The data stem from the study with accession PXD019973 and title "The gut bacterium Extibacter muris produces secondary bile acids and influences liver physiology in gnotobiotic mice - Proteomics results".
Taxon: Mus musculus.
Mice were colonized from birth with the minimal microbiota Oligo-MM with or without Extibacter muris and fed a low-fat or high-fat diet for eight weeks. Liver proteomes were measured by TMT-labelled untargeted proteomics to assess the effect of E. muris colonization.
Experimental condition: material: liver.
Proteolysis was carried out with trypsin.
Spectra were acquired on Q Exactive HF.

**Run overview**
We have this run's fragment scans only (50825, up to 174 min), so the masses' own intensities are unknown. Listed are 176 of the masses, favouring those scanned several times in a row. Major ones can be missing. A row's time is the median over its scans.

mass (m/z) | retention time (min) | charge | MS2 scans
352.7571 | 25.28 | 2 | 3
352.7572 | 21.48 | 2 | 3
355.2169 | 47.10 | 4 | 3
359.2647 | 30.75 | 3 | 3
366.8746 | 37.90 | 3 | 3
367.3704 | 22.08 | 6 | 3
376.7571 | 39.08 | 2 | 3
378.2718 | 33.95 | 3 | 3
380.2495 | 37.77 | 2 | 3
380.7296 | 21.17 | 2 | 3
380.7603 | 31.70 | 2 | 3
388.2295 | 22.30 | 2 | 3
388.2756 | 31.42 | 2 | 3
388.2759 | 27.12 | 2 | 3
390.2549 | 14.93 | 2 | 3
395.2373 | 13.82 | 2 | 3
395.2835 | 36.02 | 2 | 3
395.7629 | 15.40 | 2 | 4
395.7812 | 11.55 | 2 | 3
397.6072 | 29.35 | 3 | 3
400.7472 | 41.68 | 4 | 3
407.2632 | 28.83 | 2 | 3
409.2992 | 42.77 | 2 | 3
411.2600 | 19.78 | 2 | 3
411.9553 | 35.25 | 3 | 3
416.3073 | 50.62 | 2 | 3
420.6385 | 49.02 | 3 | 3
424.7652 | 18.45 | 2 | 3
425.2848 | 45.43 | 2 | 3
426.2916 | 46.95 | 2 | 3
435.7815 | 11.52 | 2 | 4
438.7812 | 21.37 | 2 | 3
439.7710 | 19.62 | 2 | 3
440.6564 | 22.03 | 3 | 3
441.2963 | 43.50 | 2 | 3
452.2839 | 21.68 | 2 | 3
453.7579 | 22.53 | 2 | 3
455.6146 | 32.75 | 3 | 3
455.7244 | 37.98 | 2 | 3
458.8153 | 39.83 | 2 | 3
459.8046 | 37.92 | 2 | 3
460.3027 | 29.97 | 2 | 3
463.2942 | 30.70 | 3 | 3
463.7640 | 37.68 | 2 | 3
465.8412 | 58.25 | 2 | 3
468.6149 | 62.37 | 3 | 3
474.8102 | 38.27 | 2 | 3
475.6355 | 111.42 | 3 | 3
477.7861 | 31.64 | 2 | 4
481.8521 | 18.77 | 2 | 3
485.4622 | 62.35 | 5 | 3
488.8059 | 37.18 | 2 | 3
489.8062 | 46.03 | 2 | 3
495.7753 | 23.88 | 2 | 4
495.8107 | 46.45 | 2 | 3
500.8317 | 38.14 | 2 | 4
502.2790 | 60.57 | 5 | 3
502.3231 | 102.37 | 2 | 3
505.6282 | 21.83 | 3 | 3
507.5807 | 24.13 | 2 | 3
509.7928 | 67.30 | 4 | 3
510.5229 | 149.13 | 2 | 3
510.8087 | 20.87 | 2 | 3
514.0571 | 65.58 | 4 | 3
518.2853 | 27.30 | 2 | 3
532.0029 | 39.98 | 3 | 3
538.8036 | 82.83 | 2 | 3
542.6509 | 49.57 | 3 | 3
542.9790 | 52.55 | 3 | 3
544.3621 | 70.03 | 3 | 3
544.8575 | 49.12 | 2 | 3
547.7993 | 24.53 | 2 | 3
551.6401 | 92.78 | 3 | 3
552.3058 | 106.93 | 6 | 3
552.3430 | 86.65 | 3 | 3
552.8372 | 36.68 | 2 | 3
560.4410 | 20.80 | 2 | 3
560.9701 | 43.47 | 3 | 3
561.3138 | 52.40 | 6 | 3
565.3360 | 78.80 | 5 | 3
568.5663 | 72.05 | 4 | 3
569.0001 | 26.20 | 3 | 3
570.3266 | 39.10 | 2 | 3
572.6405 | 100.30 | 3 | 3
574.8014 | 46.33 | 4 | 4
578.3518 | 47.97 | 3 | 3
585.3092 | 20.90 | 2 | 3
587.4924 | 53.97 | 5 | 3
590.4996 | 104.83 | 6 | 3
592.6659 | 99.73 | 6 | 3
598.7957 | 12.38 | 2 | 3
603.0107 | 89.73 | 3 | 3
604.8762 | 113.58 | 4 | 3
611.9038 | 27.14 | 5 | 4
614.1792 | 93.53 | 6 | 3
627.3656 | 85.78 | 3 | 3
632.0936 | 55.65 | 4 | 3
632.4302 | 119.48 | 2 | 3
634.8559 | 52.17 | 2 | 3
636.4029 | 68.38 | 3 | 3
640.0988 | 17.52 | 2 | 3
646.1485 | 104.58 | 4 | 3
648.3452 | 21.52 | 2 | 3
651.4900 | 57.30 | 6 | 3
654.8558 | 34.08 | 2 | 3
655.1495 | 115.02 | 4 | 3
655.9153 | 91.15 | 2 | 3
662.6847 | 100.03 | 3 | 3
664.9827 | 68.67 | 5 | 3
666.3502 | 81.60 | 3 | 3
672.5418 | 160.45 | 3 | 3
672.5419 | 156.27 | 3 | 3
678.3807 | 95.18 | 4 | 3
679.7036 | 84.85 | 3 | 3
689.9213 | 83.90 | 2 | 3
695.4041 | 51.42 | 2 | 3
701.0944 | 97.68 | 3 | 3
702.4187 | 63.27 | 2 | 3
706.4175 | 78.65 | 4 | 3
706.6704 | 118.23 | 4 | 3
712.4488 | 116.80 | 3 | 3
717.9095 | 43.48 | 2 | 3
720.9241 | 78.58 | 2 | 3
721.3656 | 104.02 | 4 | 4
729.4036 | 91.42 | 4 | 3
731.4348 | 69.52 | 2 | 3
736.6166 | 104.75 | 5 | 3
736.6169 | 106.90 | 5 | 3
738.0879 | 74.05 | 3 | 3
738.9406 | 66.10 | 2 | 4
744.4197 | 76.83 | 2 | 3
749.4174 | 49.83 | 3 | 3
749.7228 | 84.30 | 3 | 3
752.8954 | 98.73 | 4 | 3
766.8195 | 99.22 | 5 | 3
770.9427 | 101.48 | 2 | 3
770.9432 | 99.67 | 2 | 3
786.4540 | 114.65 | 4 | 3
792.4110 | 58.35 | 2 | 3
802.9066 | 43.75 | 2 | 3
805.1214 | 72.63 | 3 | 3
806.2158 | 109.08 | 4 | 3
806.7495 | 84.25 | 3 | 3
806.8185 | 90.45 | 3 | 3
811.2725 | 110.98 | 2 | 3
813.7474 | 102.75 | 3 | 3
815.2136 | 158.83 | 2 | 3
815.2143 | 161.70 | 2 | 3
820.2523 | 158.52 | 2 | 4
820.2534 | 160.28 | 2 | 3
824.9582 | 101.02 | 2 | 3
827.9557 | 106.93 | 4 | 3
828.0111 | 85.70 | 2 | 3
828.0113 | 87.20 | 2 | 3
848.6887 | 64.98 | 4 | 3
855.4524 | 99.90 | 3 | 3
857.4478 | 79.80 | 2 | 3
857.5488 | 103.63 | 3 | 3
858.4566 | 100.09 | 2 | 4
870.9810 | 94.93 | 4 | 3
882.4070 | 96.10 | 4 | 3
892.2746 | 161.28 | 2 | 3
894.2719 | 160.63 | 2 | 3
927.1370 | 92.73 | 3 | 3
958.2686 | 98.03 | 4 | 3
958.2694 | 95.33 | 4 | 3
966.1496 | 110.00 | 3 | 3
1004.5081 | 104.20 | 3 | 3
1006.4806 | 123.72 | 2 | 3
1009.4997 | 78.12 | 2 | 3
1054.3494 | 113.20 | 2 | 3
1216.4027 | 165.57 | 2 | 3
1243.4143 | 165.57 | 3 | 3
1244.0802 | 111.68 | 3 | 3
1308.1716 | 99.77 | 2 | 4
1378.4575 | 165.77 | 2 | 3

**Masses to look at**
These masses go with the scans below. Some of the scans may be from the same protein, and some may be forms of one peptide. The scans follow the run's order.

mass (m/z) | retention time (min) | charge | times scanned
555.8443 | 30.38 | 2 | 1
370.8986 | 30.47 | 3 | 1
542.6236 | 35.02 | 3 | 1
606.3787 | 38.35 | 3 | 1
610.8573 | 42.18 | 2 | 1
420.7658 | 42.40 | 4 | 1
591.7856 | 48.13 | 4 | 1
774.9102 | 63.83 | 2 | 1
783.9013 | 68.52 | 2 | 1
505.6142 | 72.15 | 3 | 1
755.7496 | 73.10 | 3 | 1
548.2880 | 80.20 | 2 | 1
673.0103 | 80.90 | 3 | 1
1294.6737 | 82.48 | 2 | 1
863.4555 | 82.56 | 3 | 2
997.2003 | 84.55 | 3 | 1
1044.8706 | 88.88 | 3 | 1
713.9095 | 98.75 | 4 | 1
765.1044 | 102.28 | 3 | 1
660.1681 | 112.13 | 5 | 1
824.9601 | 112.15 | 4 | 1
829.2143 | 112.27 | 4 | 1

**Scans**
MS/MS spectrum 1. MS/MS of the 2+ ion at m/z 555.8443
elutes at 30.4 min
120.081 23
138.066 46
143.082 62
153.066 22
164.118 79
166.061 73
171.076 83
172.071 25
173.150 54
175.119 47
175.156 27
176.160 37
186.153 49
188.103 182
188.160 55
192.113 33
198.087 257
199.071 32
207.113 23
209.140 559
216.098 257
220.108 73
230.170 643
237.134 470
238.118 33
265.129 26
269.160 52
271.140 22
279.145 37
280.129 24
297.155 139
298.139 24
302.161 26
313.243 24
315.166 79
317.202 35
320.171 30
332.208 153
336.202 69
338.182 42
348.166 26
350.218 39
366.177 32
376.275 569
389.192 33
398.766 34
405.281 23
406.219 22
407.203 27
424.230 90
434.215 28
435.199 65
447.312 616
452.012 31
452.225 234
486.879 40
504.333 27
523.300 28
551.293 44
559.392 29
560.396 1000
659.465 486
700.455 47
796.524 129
Candidates, best first:
1. NTVHVLAK(tmt) (confident)
Source protein: Uricase (Uox, P25688)
Peak annotations:
188.103 a2
198.087 b2-H2O
199.071 b2-NH3
209.140 int. VH-CO
216.098 b2
230.170 whole tag
237.134 int. VH
297.155 b3-H2O
298.139 b3-NH3
315.166 b3
320.171 int. TVH-H2O
336.202 int. VHV
338.182 int. TVH
350.218 int. HVL
376.275 y1
398.766 y5++
424.230 a4
434.215 b4-H2O
435.199 b4-NH3
447.312 y2
452.225 b4
523.300 a5
551.293 b5
560.396 y3
659.465 y4
796.524 y5

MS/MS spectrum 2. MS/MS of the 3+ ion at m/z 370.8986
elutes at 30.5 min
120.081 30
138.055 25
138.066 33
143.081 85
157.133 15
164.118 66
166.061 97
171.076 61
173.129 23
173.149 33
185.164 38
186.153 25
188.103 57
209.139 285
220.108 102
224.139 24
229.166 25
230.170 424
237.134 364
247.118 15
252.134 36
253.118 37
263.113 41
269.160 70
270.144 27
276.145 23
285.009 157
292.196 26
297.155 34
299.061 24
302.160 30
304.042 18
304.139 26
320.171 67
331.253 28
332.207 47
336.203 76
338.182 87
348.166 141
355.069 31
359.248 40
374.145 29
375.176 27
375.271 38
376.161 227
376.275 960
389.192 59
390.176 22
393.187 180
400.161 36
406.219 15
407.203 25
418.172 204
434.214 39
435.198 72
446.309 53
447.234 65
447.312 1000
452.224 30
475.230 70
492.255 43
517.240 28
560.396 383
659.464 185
Same neutral mass as scan 1, at another charge and at about the same time. The peaks in common include that scan's b4, y1, y2, y3 and y4.
Candidates, best first:
1. NTVHVLAK(tmt) (probable)
Source protein: Uricase (Uox, P25688)
Peak annotations:
188.103 a2
209.139 int. VH-CO
230.170 whole tag
237.134 int. VH
297.155 b3-H2O
320.171 int. TVH-H2O
336.203 int. VHV
338.182 int. TVH
359.248 y1-NH3
376.275 y1
434.214 b4-H2O
435.198 b4-NH3
447.312 y2
452.224 b4
560.396 y3
659.464 y4

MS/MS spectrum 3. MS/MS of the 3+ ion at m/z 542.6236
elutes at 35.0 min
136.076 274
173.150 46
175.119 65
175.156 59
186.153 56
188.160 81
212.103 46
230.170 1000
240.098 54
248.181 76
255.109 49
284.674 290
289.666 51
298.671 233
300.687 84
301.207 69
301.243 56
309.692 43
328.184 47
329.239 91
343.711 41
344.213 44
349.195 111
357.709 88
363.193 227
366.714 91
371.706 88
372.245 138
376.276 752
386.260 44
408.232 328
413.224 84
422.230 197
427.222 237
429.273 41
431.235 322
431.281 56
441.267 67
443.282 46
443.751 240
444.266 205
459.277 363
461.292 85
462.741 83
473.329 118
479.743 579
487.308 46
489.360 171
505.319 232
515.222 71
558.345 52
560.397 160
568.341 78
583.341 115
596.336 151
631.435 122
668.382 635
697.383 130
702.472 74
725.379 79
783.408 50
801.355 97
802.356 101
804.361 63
Candidates, best first:
1. (tmt)-VDRNEN(deam)YEK(tmt) (confident)
Source protein: Fatty acid-binding protein, intestinal (Fabp2, P55050)
Peak annotations:
136.076 imm(Y)
230.170 whole tag
300.687 b3++
301.243 a1
329.239 b1
349.195 b4-NH3++
357.709 b4++
376.276 y1
413.224 b5-H2O++
422.230 b5++
444.266 b2
479.743 b6++
487.308 y2-H2O
505.319 y2
515.222 int. DRNE
583.341 b3-NH3
668.382 y3
697.383 b4-NH3
783.408 y4

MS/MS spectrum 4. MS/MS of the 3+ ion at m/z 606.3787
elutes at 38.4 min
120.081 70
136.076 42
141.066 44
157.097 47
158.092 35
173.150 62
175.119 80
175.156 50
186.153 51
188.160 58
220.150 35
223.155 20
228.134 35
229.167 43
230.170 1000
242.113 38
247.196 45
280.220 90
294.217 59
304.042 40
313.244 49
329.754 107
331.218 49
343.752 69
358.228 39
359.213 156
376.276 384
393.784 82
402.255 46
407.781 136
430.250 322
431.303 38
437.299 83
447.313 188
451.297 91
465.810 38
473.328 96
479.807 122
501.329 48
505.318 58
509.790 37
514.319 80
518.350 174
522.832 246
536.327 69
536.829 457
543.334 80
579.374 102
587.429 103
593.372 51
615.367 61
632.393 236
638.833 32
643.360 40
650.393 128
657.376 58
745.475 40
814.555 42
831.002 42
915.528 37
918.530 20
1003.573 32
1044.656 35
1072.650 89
Candidates, best first:
1. (tmt)-K(tmt)VQSGNINAAK(tmt) (confident)
Source protein: T-complex protein 1 subunit gamma (Cct3, P80318)
Peak annotations:
230.170 whole tag
294.217 b1++
343.752 b2++
376.276 y1
407.781 b3++
447.313 y2
451.297 b4++
479.807 b5++
501.329 y3-NH3
518.350 y3
536.829 b6++
587.429 b1
593.372 b7++
615.367 y4-NH3
632.393 y4
650.393 b8++
745.475 y5
814.555 b3
1003.573 y8
1044.656 a6
1072.650 b6

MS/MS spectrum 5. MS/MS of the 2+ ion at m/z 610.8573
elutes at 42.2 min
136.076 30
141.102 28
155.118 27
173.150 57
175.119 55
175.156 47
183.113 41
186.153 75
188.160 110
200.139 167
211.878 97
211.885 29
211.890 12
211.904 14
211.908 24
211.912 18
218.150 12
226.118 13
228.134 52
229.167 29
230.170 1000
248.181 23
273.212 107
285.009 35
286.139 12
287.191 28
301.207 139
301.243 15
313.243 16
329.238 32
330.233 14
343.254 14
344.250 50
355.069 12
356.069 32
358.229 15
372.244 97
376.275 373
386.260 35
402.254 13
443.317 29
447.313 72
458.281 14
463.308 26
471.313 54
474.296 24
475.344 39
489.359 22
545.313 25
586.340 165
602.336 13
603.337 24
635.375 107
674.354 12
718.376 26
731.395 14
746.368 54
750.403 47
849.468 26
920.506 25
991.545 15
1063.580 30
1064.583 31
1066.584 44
Candidates, best first:
1. (tmt)-AAVDC(cam)VK(tmt) (confident)
Source protein: Protein disulfide-isomerase A5 (Pdia5, Q921X9)
Peak annotations:
230.170 whole tag
273.212 a1
286.139 int. AVD
301.207 b1
344.250 a2
372.244 b2
376.275 y1
443.317 a3
471.313 b3
475.344 y2
586.340 b4
635.375 y3
718.376 a5
746.368 b5
750.403 y4
849.468 y5
920.506 y6

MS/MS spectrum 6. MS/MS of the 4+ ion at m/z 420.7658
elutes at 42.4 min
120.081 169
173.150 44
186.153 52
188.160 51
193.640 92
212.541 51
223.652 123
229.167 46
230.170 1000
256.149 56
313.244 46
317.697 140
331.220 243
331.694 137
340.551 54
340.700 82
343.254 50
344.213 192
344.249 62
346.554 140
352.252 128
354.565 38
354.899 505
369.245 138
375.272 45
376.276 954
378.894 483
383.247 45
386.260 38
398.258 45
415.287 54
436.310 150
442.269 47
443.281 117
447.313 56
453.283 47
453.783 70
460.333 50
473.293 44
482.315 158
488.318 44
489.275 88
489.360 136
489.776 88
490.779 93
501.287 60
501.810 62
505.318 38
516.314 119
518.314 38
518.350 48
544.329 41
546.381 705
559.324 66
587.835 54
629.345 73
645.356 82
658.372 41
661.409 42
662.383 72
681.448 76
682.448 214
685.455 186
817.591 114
Candidates, best first:
1. (tmt)-RFEK(tmt)N(deam)GIK(tmt) (confident)
Source protein: Uricase (Uox, P25688)
Peak annotations:
120.081 imm(F)
193.640 b1++
230.170 whole tag
331.694 b3++
340.551 b4+++
376.276 y1
378.894 b5+++
489.360 y2
501.810 b4-NH3++
516.314 b2-NH3
546.381 y3
559.324 b5-NH3++
587.835 b6-NH3++
645.356 b3-NH3
661.409 y4
662.383 b3

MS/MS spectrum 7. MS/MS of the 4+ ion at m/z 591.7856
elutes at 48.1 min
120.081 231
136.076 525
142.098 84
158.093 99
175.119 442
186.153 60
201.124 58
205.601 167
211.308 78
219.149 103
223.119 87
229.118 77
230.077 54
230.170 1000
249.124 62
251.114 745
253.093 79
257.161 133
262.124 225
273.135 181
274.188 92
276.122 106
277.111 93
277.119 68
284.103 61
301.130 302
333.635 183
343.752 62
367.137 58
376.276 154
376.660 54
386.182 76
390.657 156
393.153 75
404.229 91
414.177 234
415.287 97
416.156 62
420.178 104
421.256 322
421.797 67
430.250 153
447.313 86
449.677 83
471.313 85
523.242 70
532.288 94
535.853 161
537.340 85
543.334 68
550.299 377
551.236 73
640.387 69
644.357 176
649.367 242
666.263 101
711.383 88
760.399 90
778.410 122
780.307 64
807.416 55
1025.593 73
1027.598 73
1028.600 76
Candidates, best first:
1. (ac)-AHYHDNYGK(tmt)NDEVEFVR (confident)
Source protein: Uricase (Uox, P25688)
Peak annotations:
120.081 imm(F)
136.076 imm(Y)
158.093 y1-NH3
175.119 y1
201.124 int. EV-CO
223.119 a2
229.118 int. EV
230.077 int. DN
230.170 whole tag
249.124 int. EF-CO
251.114 b2
253.093 int. HD
257.161 y2-NH3
273.135 int. HY-CO
274.188 y2
276.122 b4++
277.119 int. EF
301.130 int. HY
333.635 b5++
367.137 int. HDN
386.182 a3
390.657 b6++
404.229 y3-NH3
414.177 b3
415.287 int. GK(tmt)
416.156 int. YHD
421.256 y3
523.242 a4
532.288 y4-H2O
550.299 y4
551.236 b4
644.357 int. GK(tmt)ND
649.367 y5
666.263 b5
711.383 y10++
760.399 y6-H2O
778.410 y6
780.307 b6

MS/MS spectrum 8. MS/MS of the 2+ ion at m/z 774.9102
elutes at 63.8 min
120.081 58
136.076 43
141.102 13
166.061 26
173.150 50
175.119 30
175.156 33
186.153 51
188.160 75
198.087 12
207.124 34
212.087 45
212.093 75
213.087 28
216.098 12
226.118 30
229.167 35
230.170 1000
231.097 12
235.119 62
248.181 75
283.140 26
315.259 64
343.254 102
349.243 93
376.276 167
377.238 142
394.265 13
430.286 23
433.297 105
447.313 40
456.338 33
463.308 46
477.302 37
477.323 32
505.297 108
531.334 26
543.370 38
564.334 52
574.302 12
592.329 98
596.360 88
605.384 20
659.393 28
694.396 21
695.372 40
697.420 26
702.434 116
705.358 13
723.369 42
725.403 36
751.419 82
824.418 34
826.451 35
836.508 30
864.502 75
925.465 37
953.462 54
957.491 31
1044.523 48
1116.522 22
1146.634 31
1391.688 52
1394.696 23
Candidates, best first:
1. (tmt)-FQSMTEYGK(tmt) (confident)
Source protein: Apolipoprotein A-II (Apoa2, Q6LD55)
Peak annotations:
120.081 imm(F)
136.076 imm(Y)
230.170 whole tag
349.243 a1
376.276 y1
377.238 b1
433.297 y2
477.302 a2
505.297 b2
564.334 a3
592.329 b3
596.360 y3
695.372 a4
705.358 b4-H2O
723.369 b4
725.403 y4
824.418 b5
826.451 y5
925.465 a6
953.462 b6
957.491 y6
1044.523 y7
1116.522 b7

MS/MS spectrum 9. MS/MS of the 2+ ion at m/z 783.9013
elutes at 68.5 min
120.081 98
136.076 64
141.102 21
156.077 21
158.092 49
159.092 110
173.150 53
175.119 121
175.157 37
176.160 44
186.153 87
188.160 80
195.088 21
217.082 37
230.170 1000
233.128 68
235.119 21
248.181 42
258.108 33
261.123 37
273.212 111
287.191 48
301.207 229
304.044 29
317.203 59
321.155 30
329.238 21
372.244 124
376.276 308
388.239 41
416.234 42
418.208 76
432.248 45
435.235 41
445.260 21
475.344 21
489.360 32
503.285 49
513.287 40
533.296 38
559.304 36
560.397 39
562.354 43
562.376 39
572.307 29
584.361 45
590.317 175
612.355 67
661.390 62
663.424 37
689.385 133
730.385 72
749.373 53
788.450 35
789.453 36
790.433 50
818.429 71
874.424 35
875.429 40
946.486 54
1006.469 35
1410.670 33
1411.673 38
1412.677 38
Candidates, best first:
1. (tmt)-AMTGVEQWPYR (confident)
Source protein: T-complex protein 1 subunit gamma (Cct3, P80318)
Peak annotations:
136.076 imm(Y)
158.092 y1-NH3
159.092 imm(W)
175.119 y1
230.170 whole tag
273.212 a1
301.207 b1
321.155 y2-NH3
418.208 y3-NH3
432.248 b2
435.235 y3
533.296 b3
572.307 b4-H2O
590.317 b4
661.390 a5
689.385 b5
749.373 y5
790.433 a6
818.429 b6
946.486 b7

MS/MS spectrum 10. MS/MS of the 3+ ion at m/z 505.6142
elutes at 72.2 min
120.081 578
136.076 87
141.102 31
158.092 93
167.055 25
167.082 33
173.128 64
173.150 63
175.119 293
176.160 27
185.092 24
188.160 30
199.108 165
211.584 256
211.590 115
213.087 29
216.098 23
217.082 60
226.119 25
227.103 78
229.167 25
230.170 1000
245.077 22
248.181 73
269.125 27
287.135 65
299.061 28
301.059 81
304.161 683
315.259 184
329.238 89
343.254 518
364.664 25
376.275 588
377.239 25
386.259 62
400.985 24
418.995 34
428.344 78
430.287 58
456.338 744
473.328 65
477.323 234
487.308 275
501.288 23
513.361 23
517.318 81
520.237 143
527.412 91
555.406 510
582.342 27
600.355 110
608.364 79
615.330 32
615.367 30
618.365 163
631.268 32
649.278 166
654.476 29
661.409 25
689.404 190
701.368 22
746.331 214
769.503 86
Candidates, best first:
1. (tmt)-LLVVDPETDER (confident)
Source protein: Na(+)/H(+) exchange regulatory cofactor NHE-RF1 (Nherf1, P70441)
Peak annotations:
158.092 y1-NH3
175.119 y1
185.092 int. DP-CO
199.108 int. PE-CO
213.087 int. DP
217.082 int. TD
227.103 int. PE
230.170 whole tag
245.077 int. DE
287.135 y2-NH3
304.161 y2
315.259 a1
343.254 b1
364.664 y6-H2O++
428.344 a2
456.338 b2
520.237 y4
527.412 a3
555.406 b3
631.268 y5-H2O
649.278 y5
654.476 b4
746.331 y6
769.503 b5

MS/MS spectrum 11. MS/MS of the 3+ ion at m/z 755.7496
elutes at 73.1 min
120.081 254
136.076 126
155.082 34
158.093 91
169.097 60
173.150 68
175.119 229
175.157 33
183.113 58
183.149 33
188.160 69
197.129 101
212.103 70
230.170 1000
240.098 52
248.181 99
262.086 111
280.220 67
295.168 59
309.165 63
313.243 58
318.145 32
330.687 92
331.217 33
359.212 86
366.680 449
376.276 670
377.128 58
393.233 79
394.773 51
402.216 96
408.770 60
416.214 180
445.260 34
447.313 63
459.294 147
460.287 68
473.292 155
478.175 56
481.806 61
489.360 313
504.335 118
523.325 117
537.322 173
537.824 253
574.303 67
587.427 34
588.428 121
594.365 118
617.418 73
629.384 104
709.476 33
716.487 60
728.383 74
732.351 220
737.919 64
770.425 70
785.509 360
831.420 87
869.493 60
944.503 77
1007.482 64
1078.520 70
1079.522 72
Candidates, best first:
1. (tmt)-YSHDVLSEQNFQVLK(tmt) (confident)
Source protein: Zinc finger CCCH-type antiviral protein 1 (Zc3hav1, Q3UPF5)
Peak annotations:
120.081 imm(F)
136.076 imm(Y)
230.170 whole tag
309.165 b3++
366.680 b4++
376.276 y1
393.233 b1
416.214 b5++
489.360 y2
588.428 y3
716.487 y4
732.351 b4
831.420 b5
944.503 b6

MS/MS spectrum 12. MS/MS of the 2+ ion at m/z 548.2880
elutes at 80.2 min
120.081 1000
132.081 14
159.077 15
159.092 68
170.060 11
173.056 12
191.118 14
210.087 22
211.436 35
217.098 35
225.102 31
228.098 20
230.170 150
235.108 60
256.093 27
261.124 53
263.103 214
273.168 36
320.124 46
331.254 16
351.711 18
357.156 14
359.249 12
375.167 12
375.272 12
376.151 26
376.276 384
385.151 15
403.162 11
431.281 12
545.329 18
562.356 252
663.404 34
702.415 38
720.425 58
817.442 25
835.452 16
Candidates, best first:
1. (ac)-AFDGTWK(tmt) (confident)
Source protein: Fatty acid-binding protein, intestinal (Fabp2, P55050)
Peak annotations:
120.081 imm(F)
159.077 int. GT
159.092 imm(W)
173.056 int. DG
230.170 whole tag
235.108 int. FD-CO
261.124 b2
263.103 int. FD
320.124 int. FDG
351.711 y4-H2O++
359.249 y1-NH3
376.151 b3
376.276 y1
545.329 y2-NH3
562.356 y2
663.404 y3
702.415 y4-H2O
720.425 y4
817.442 y5-H2O
835.452 y5

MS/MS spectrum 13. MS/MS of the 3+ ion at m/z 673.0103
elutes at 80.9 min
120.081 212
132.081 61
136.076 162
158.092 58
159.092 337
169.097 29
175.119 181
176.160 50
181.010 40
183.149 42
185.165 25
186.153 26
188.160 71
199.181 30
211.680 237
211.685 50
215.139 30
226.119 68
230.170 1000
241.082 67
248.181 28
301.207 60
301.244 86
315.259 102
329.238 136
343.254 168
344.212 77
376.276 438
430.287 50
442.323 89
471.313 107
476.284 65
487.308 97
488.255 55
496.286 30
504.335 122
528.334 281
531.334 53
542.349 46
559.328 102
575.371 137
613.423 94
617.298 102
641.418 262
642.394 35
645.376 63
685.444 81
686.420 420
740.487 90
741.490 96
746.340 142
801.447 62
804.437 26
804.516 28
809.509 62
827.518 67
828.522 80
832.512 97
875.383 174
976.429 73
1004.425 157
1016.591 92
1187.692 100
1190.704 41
Candidates, best first:
1. (tmt)-EEEEEELVDPLTTVR (confident)
Source protein: Cytochrome b-c1 complex subunit 6, mitochondrial (Uqcrh, P99028)
Peak annotations:
158.092 y1-NH3
175.119 y1
230.170 whole tag
476.284 y4
488.255 b2
617.298 b3
686.420 y6
746.340 b4
801.447 y7
875.383 b5
976.429 a6
1004.425 b6

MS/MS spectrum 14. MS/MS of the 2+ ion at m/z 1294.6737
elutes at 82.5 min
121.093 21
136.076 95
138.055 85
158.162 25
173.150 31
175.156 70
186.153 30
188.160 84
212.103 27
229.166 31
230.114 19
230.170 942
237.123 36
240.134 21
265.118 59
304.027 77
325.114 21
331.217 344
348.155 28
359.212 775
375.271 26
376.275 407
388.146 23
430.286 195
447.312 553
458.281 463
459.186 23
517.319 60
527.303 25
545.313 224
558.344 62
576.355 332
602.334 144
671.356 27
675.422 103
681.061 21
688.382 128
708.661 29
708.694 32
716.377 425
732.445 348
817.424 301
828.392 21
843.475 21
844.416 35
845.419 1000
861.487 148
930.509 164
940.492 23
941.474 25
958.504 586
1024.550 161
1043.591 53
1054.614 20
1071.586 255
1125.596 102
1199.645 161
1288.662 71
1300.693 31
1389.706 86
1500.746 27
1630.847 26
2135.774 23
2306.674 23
Candidates, best first:
1. (tmt)-EVSGNELIQTYTYEGVEAK(tmt) (confident)
Source protein: Fatty acid-binding protein, intestinal (Fabp2, P55050)
Peak annotations:
136.076 imm(Y)
212.103 int. QT-H2O
230.114 int. QT
230.170 whole tag
237.123 int. TY-CO
265.118 int. TY
331.217 a1
359.212 b1
376.275 y1
388.146 int. SGNE
430.286 a2
447.312 y2
458.281 b2
517.319 a3
527.303 b3-H2O
545.313 b3
558.344 y3-H2O
576.355 y3
602.334 b4
675.422 y4
688.382 a5
716.377 b5
732.445 y5
817.424 a6
828.392 b6-NH3
843.475 y6-H2O
845.419 b6
861.487 y6
930.509 a7
940.492 b7-H2O
941.474 b7-NH3
958.504 b7
1024.550 y7
1043.591 a8
1071.586 b8
1125.596 y8
1199.645 b9
1288.662 y9
1300.693 b10
1389.706 y10
1500.746 y11-NH3
1630.847 y12

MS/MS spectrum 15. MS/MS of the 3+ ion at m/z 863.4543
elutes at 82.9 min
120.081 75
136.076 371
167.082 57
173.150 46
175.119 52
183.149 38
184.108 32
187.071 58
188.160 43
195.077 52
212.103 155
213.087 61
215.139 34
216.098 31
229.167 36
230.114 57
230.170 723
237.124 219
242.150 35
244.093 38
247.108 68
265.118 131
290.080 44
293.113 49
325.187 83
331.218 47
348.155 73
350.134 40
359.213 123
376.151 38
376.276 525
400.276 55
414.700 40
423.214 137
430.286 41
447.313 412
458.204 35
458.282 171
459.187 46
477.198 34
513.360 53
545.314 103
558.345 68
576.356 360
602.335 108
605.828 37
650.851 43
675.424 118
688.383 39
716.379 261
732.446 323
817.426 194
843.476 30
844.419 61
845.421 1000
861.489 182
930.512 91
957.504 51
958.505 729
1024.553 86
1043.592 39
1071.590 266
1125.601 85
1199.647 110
Same neutral mass as scan 14, in a different charge state and at about the same time. The peaks in common include that scan's y1, y2, y3, y4, y5, y6, y7 and y8.
Candidates, best first:
1. (tmt)-EVSGNELIQTYTYEGVEAK(tmt) (confident)
Source protein: Fatty acid-binding protein, intestinal (Fabp2, P55050)
Peak annotations:
136.076 imm(Y)
187.071 int. EG
212.103 int. QT-H2O
216.098 int. NE-CO
230.114 int. QT
230.170 whole tag
237.124 int. TY-CO
242.150 int. IQ
244.093 int. NE
247.108 int. TY-H2O
265.118 int. TY
293.113 int. YE
331.218 a1
350.134 int. YEG
359.213 b1
376.276 y1
430.286 a2
447.313 y2
458.282 b2
545.314 b3
558.345 y3-H2O
576.356 y3
602.335 b4
675.424 y4
688.383 a5
716.379 b5
732.446 y5
817.426 a6
843.476 y6-H2O
845.421 b6
861.489 y6
930.512 a7
958.505 b7
1024.553 y7
1043.592 a8
1071.590 b8
1125.601 y8
1199.647 b9

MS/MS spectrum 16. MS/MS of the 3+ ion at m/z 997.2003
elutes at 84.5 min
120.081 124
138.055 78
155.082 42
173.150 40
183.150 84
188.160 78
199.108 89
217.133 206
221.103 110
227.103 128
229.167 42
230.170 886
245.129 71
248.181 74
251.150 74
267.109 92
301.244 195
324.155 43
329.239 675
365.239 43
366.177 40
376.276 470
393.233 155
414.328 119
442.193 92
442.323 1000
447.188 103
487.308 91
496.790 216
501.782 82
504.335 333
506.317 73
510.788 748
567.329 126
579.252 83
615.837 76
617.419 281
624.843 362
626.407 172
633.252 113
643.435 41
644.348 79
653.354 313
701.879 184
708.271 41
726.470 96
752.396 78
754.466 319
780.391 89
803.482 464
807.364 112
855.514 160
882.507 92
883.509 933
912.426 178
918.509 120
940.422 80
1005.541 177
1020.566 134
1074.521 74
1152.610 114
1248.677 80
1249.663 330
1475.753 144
Candidates, best first:
1. (tmt)-VIPSQEHLDGPLPEPFSNGEIQK(tmt) (probable)
Source protein: Na(+)/H(+) exchange regulatory cofactor NHE-RF1 (Nherf1, P70441)
Peak annotations:
120.081 imm(F)
155.082 int. GP
199.108 int. PE-CO
217.133 int. PF-CO
227.103 int. PE
230.170 whole tag
245.129 int. PF
251.150 int. HL
267.109 int. EH
301.244 a1
324.155 int. PEP
329.239 b1
366.177 int. HLD
376.276 y1
414.328 a2
442.193 int. PSQE
442.323 b2
487.308 y2-NH3
501.782 b7-H2O++
504.335 y2
510.788 b7++
567.329 b8++
579.252 int. PSQEH
615.837 b9-H2O++
617.419 y3
624.843 b9++
626.407 b4
644.348 b10-H2O++
653.354 b10++
701.879 b11++
726.470 a5
754.466 b5
803.482 y5
855.514 a6
883.509 b6
1020.566 b7
1248.677 b9

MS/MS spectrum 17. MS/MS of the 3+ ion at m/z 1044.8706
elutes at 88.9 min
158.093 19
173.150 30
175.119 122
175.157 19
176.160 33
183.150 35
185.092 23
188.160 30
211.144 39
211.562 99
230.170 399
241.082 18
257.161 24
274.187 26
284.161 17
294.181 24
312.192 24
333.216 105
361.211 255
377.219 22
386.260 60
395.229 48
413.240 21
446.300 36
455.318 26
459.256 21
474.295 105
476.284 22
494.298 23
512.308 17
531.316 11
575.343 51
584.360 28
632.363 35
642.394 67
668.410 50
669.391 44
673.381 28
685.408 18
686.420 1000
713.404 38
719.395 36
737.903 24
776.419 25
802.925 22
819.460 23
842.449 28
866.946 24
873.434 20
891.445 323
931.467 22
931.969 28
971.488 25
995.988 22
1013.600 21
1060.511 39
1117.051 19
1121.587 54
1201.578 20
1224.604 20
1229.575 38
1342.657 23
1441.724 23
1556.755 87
Against scan 13, this peptide measures about 1115.58 Da heavier. Shared peaks include scan 13's y1, y4 and y6.
Candidates, best first:
1. (tmt)-MLTGSGDPK(tmt)EEEEEELVDPLTTVR (confident)
Source protein: Cytochrome b-c1 complex subunit 6, mitochondrial (Uqcrh, P99028)
Peak annotations:
158.093 y1-NH3
175.119 y1
183.150 int. PL-CO
211.144 int. PL
230.170 whole tag
257.161 y2-NH3
274.187 y2
294.181 int. PLT-H2O
312.192 int. PLT
333.216 a1
361.211 b1
413.240 int. PLTT
446.300 a2
455.318 int. PK(tmt)
459.256 y4-NH3
474.295 b2
476.284 y4
512.308 int. PLTTV
575.343 b3
584.360 int. PK(tmt)E
632.363 b4
668.410 y6-H2O
669.391 y6-NH3
673.381 b9++
686.420 y6
713.404 int. PK(tmt)EE
719.395 b5
737.903 b10++
776.419 b6
842.449 int. PK(tmt)EEE
866.946 b12++
873.434 b7-H2O
891.445 b7
931.467 b13++
931.969 b13++ 13C
971.488 int. PK(tmt)EEEE
995.988 b14++
1013.600 y9
1060.511 b15++
1117.051 b16++
1121.587 y17++

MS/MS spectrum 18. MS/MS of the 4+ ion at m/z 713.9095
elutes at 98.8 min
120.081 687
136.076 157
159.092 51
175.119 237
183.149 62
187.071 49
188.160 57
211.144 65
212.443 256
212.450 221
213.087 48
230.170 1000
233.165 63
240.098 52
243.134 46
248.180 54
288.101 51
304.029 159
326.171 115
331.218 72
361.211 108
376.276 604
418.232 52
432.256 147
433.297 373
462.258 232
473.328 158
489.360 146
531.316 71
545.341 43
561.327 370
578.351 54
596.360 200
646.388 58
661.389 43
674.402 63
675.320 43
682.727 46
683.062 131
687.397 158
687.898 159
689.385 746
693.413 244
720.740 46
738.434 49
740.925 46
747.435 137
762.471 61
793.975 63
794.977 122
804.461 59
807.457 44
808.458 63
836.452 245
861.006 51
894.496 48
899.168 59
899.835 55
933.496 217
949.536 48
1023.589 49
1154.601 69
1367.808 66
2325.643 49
Candidates, best first:
1. (tmt)-MGLINK(tmt)EEVLLPLDNPYGK(tmt) with a sodium ion in place of a proton (+21.982 Da); the site is not settled (probable)
Source protein: Uricase (Uox, P25688)
Peak annotations:
136.076 imm(Y)
230.170 whole tag
361.211 b1
376.276 y1
418.232 b2
433.297 y2
531.316 b3
578.351 y3-H2O
596.360 y3
687.397 b8++
687.898 b8++ 13C
693.413 y4
807.457 y5
1023.589 b14++
1154.601 y8

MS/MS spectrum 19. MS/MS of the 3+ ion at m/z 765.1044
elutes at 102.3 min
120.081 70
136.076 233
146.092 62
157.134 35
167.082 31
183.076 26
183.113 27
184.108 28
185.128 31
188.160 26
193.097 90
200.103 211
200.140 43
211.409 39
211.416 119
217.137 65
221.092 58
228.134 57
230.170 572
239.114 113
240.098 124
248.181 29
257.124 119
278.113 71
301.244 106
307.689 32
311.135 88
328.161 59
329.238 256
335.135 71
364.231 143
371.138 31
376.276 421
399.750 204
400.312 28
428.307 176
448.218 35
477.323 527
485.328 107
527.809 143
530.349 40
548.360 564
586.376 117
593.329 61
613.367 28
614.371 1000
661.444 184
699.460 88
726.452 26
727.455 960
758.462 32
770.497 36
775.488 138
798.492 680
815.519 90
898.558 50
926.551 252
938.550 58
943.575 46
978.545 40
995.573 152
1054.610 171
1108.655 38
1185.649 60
Candidates, best first:
1. (tmt)-VVGELAQQMIGYNLATK(tmt) (confident)
Source protein: Succinate--CoA ligase [GDP-forming] subunit beta, mitochondrial (Suclg2, Q9Z2I8)
Peak annotations:
136.076 imm(Y)
157.134 int. LA-CO
185.128 int. LA
193.097 int. GY-CO
200.103 int. AQ
200.140 int. NL-CO
221.092 int. GY
228.134 int. NL
230.170 whole tag
257.124 int. QQ
278.113 int. YN
301.244 a1
328.161 int. AQQ
329.238 b1
335.135 int. GYN
376.276 y1
400.312 a2
428.307 b2
448.218 int. IGYN
477.323 y2
485.328 b3
530.349 y3-H2O
548.360 y3
586.376 a4
614.371 b4
661.444 y4
699.460 a5
727.455 b5
758.462 y5-NH3
770.497 a6
775.488 y5
798.492 b6
898.558 a7
926.551 b7
938.550 y6
978.545 y7-NH3
995.573 y7
1054.610 b8
1108.655 y8
1185.649 b9

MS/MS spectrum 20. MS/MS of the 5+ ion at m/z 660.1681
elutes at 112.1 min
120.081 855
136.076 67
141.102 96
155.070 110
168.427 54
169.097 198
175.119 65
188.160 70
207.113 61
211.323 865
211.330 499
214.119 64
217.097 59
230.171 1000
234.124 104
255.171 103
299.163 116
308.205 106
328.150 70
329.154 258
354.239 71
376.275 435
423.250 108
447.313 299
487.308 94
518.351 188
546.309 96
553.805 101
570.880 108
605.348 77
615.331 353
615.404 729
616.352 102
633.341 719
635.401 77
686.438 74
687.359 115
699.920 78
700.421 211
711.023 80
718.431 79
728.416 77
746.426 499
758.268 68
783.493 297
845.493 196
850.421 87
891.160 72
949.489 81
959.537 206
Candidates, best first:
1. (tmt)-SAGTSLVNFFSSLMNLEEK(tmt)PAPAAK(tmt) (confident)
Source protein: Apolipoprotein A-II (Apoa2, Q6LD55)
Peak annotations:
120.081 imm(F)
141.102 int. PA-CO
169.097 int. PA
214.119 int. VN
230.171 whole tag
308.205 y4++
376.275 y1
447.313 y2
487.308 int. EK(tmt)
518.351 y3
546.309 b4
570.880 y7++
605.348 a5
615.331 b5-H2O
615.404 y4
616.352 int. EEK(tmt)
633.341 b5
635.401 y8++
686.438 y5
699.920 y9++
718.431 a6
728.416 b6-H2O
746.426 b6
783.493 y6
845.493 b7
959.537 b8

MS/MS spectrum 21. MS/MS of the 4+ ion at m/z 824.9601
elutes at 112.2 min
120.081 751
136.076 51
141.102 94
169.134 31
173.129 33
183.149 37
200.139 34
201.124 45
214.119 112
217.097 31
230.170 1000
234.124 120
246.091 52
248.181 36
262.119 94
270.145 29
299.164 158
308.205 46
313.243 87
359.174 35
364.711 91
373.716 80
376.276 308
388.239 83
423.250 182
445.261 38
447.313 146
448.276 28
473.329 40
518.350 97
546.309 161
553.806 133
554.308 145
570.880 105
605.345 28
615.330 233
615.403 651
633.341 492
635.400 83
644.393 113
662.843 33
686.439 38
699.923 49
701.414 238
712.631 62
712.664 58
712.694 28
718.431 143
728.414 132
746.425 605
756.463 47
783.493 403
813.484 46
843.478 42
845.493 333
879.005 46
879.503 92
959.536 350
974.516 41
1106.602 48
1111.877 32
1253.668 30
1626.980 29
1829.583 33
Same neutral mass as scan 20, in a different charge state and at about the same time. Shared peaks include scan 20's y3, y4, y4++, y5, y6, y7++, y8++ and y9++.
Candidates, best first:
1. (tmt)-SAGTSLVNFFSSLMNLEEK(tmt)PAPAAK(tmt) (confident)
Source protein: Apolipoprotein A-II (Apoa2, Q6LD55)
Peak annotations:
120.081 imm(F)
173.129 int. SL-CO
201.124 int. SL
214.119 int. VN
230.170 whole tag
234.124 int. NF-CO
246.091 int. MN
262.119 int. NF
308.205 y4++
359.174 int. LMN
376.276 y1
388.239 b2
445.261 b3
447.313 y2
518.350 y3
546.309 b4
570.880 y7++
605.345 a5
615.330 b5-H2O
615.403 y4
633.341 b5
635.400 y8++
686.439 y5
699.923 y9++
718.431 a6
728.414 b6-H2O
746.425 b6
756.463 y10++
783.493 y6
813.484 y11++
845.493 b7
879.005 y12++
879.503 y12++ 13C
959.536 b8
1106.602 b9
1253.668 b10

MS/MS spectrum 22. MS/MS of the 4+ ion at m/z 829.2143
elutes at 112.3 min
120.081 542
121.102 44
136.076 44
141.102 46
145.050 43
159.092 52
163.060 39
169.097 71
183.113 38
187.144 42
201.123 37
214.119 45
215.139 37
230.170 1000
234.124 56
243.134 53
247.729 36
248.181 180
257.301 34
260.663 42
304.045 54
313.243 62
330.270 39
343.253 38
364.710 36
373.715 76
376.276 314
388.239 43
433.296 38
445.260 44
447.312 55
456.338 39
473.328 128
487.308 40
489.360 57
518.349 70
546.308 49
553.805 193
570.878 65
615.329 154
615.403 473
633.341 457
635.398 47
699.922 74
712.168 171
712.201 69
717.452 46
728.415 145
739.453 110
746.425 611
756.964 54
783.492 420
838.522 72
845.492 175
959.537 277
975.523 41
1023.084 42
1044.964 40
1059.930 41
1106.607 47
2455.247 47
Candidates, best first:
1. (tmt)-SAGTSLVNFFSSLM(ox)NLEEK(tmt)PAPAAK(tmt) isolated at M+1 (probable)
Source protein: Apolipoprotein A-II (Apoa2, Q6LD55)
Peak annotations:
120.081 imm(F)
141.102 int. PA-CO
169.097 int. PA
183.113 int. SL-H2O
201.123 int. SL
214.119 int. VN
215.139 int. LE-CO
230.170 whole tag
243.134 int. LE
376.276 y1
388.239 b2
445.260 b3
447.312 y2
487.308 int. EK(tmt)
518.349 y3
546.308 b4
570.878 y7++
615.329 b5-H2O
615.403 y4
633.341 b5
635.398 y8++
699.922 y9++
728.415 b6-H2O
746.425 b6
783.492 y6
845.492 b7
959.537 b8
1106.607 b9

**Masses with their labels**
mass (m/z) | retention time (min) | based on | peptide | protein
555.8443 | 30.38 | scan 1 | NTVHVLAK(tmt) | Uox
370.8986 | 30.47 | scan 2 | NTVHVLAK(tmt) | Uox
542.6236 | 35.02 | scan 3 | (tmt)-VDRNEN(deam)YEK(tmt) | Fabp2
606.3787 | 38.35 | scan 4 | (tmt)-K(tmt)VQSGNINAAK(tmt) | Cct3
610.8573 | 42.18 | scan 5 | (tmt)-AAVDC(cam)VK(tmt) | Pdia5
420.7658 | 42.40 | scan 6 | (tmt)-RFEK(tmt)N(deam)GIK(tmt) | Uox
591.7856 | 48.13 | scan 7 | (ac)-AHYHDNYGK(tmt)NDEVEFVR | Uox
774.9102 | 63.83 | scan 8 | (tmt)-FQSMTEYGK(tmt) | Apoa2
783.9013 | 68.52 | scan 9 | (tmt)-AMTGVEQWPYR | Cct3
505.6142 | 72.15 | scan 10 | (tmt)-LLVVDPETDER | Nherf1
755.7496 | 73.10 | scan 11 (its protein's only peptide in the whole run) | (tmt)-YSHDVLSEQNFQVLK(tmt) | Zc3hav1 (rests on one peptide)
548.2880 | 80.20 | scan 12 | (ac)-AFDGTWK(tmt) | Fabp2
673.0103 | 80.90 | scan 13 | (tmt)-EEEEEELVDPLTTVR | Uqcrh
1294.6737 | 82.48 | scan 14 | (tmt)-EVSGNELIQTYTYEGVEAK(tmt) | Fabp2
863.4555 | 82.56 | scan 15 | (tmt)-EVSGNELIQTYTYEGVEAK(tmt) | Fabp2
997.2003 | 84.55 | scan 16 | (tmt)-VIPSQEHLDGPLPEPFSNGEIQK(tmt) | Nherf1
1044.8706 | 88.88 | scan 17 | (tmt)-MLTGSGDPK(tmt)EEEEEELVDPLTTVR | Uqcrh
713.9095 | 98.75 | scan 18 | (tmt)-MGLINK(tmt)EEVLLPLDNPYGK(tmt) with a sodium ion in place of a proton (+21.982 Da) (unlocalised) | Uox
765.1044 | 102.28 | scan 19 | (tmt)-VVGELAQQMIGYNLATK(tmt) | Suclg2
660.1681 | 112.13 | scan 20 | (tmt)-SAGTSLVNFFSSLMNLEEK(tmt)PAPAAK(tmt) | Apoa2
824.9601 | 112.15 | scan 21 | (tmt)-SAGTSLVNFFSSLMNLEEK(tmt)PAPAAK(tmt) | Apoa2
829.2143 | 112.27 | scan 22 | (tmt)-SAGTSLVNFFSSLM(ox)NLEEK(tmt)PAPAAK(tmt) isolated at M+1 | Apoa2

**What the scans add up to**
- Scans 1, 2, 6, 7 and 18: 4 peptides of Uricase (Uox, P25688). These scans cover residues 2-18, 73-80, 119-126 and 272-290 of its 303 residues.
- Scans 3, 12, 14 and 15: 3 peptides of Fatty acid-binding protein, intestinal (Fabp2, P55050). These scans cover residues 2-17 and 108-126 of its 132 residues.
- Scans 4 and 9: 2 peptides of T-complex protein 1 subunit gamma (Cct3, P80318). These scans cover residues 21-31 and 428-438 of its 545 residues.
- Scans 8, 20, 21 and 22: 2 peptides of Apolipoprotein A-II (Apoa2, Q6LD55). These scans cover residues 38-46 and 78-102 of its 102 residues.
- Scans 10 and 16: 2 peptides of Na(+)/H(+) exchange regulatory cofactor NHE-RF1 (Nherf1, P70441). These scans cover residues 88-98 and 239-261 of its 355 residues.
- Scans 13 and 17: 2 peptides of Cytochrome b-c1 complex subunit 6, mitochondrial (Uqcrh, P99028). These scans cover residues 9-32 of its 89 residues.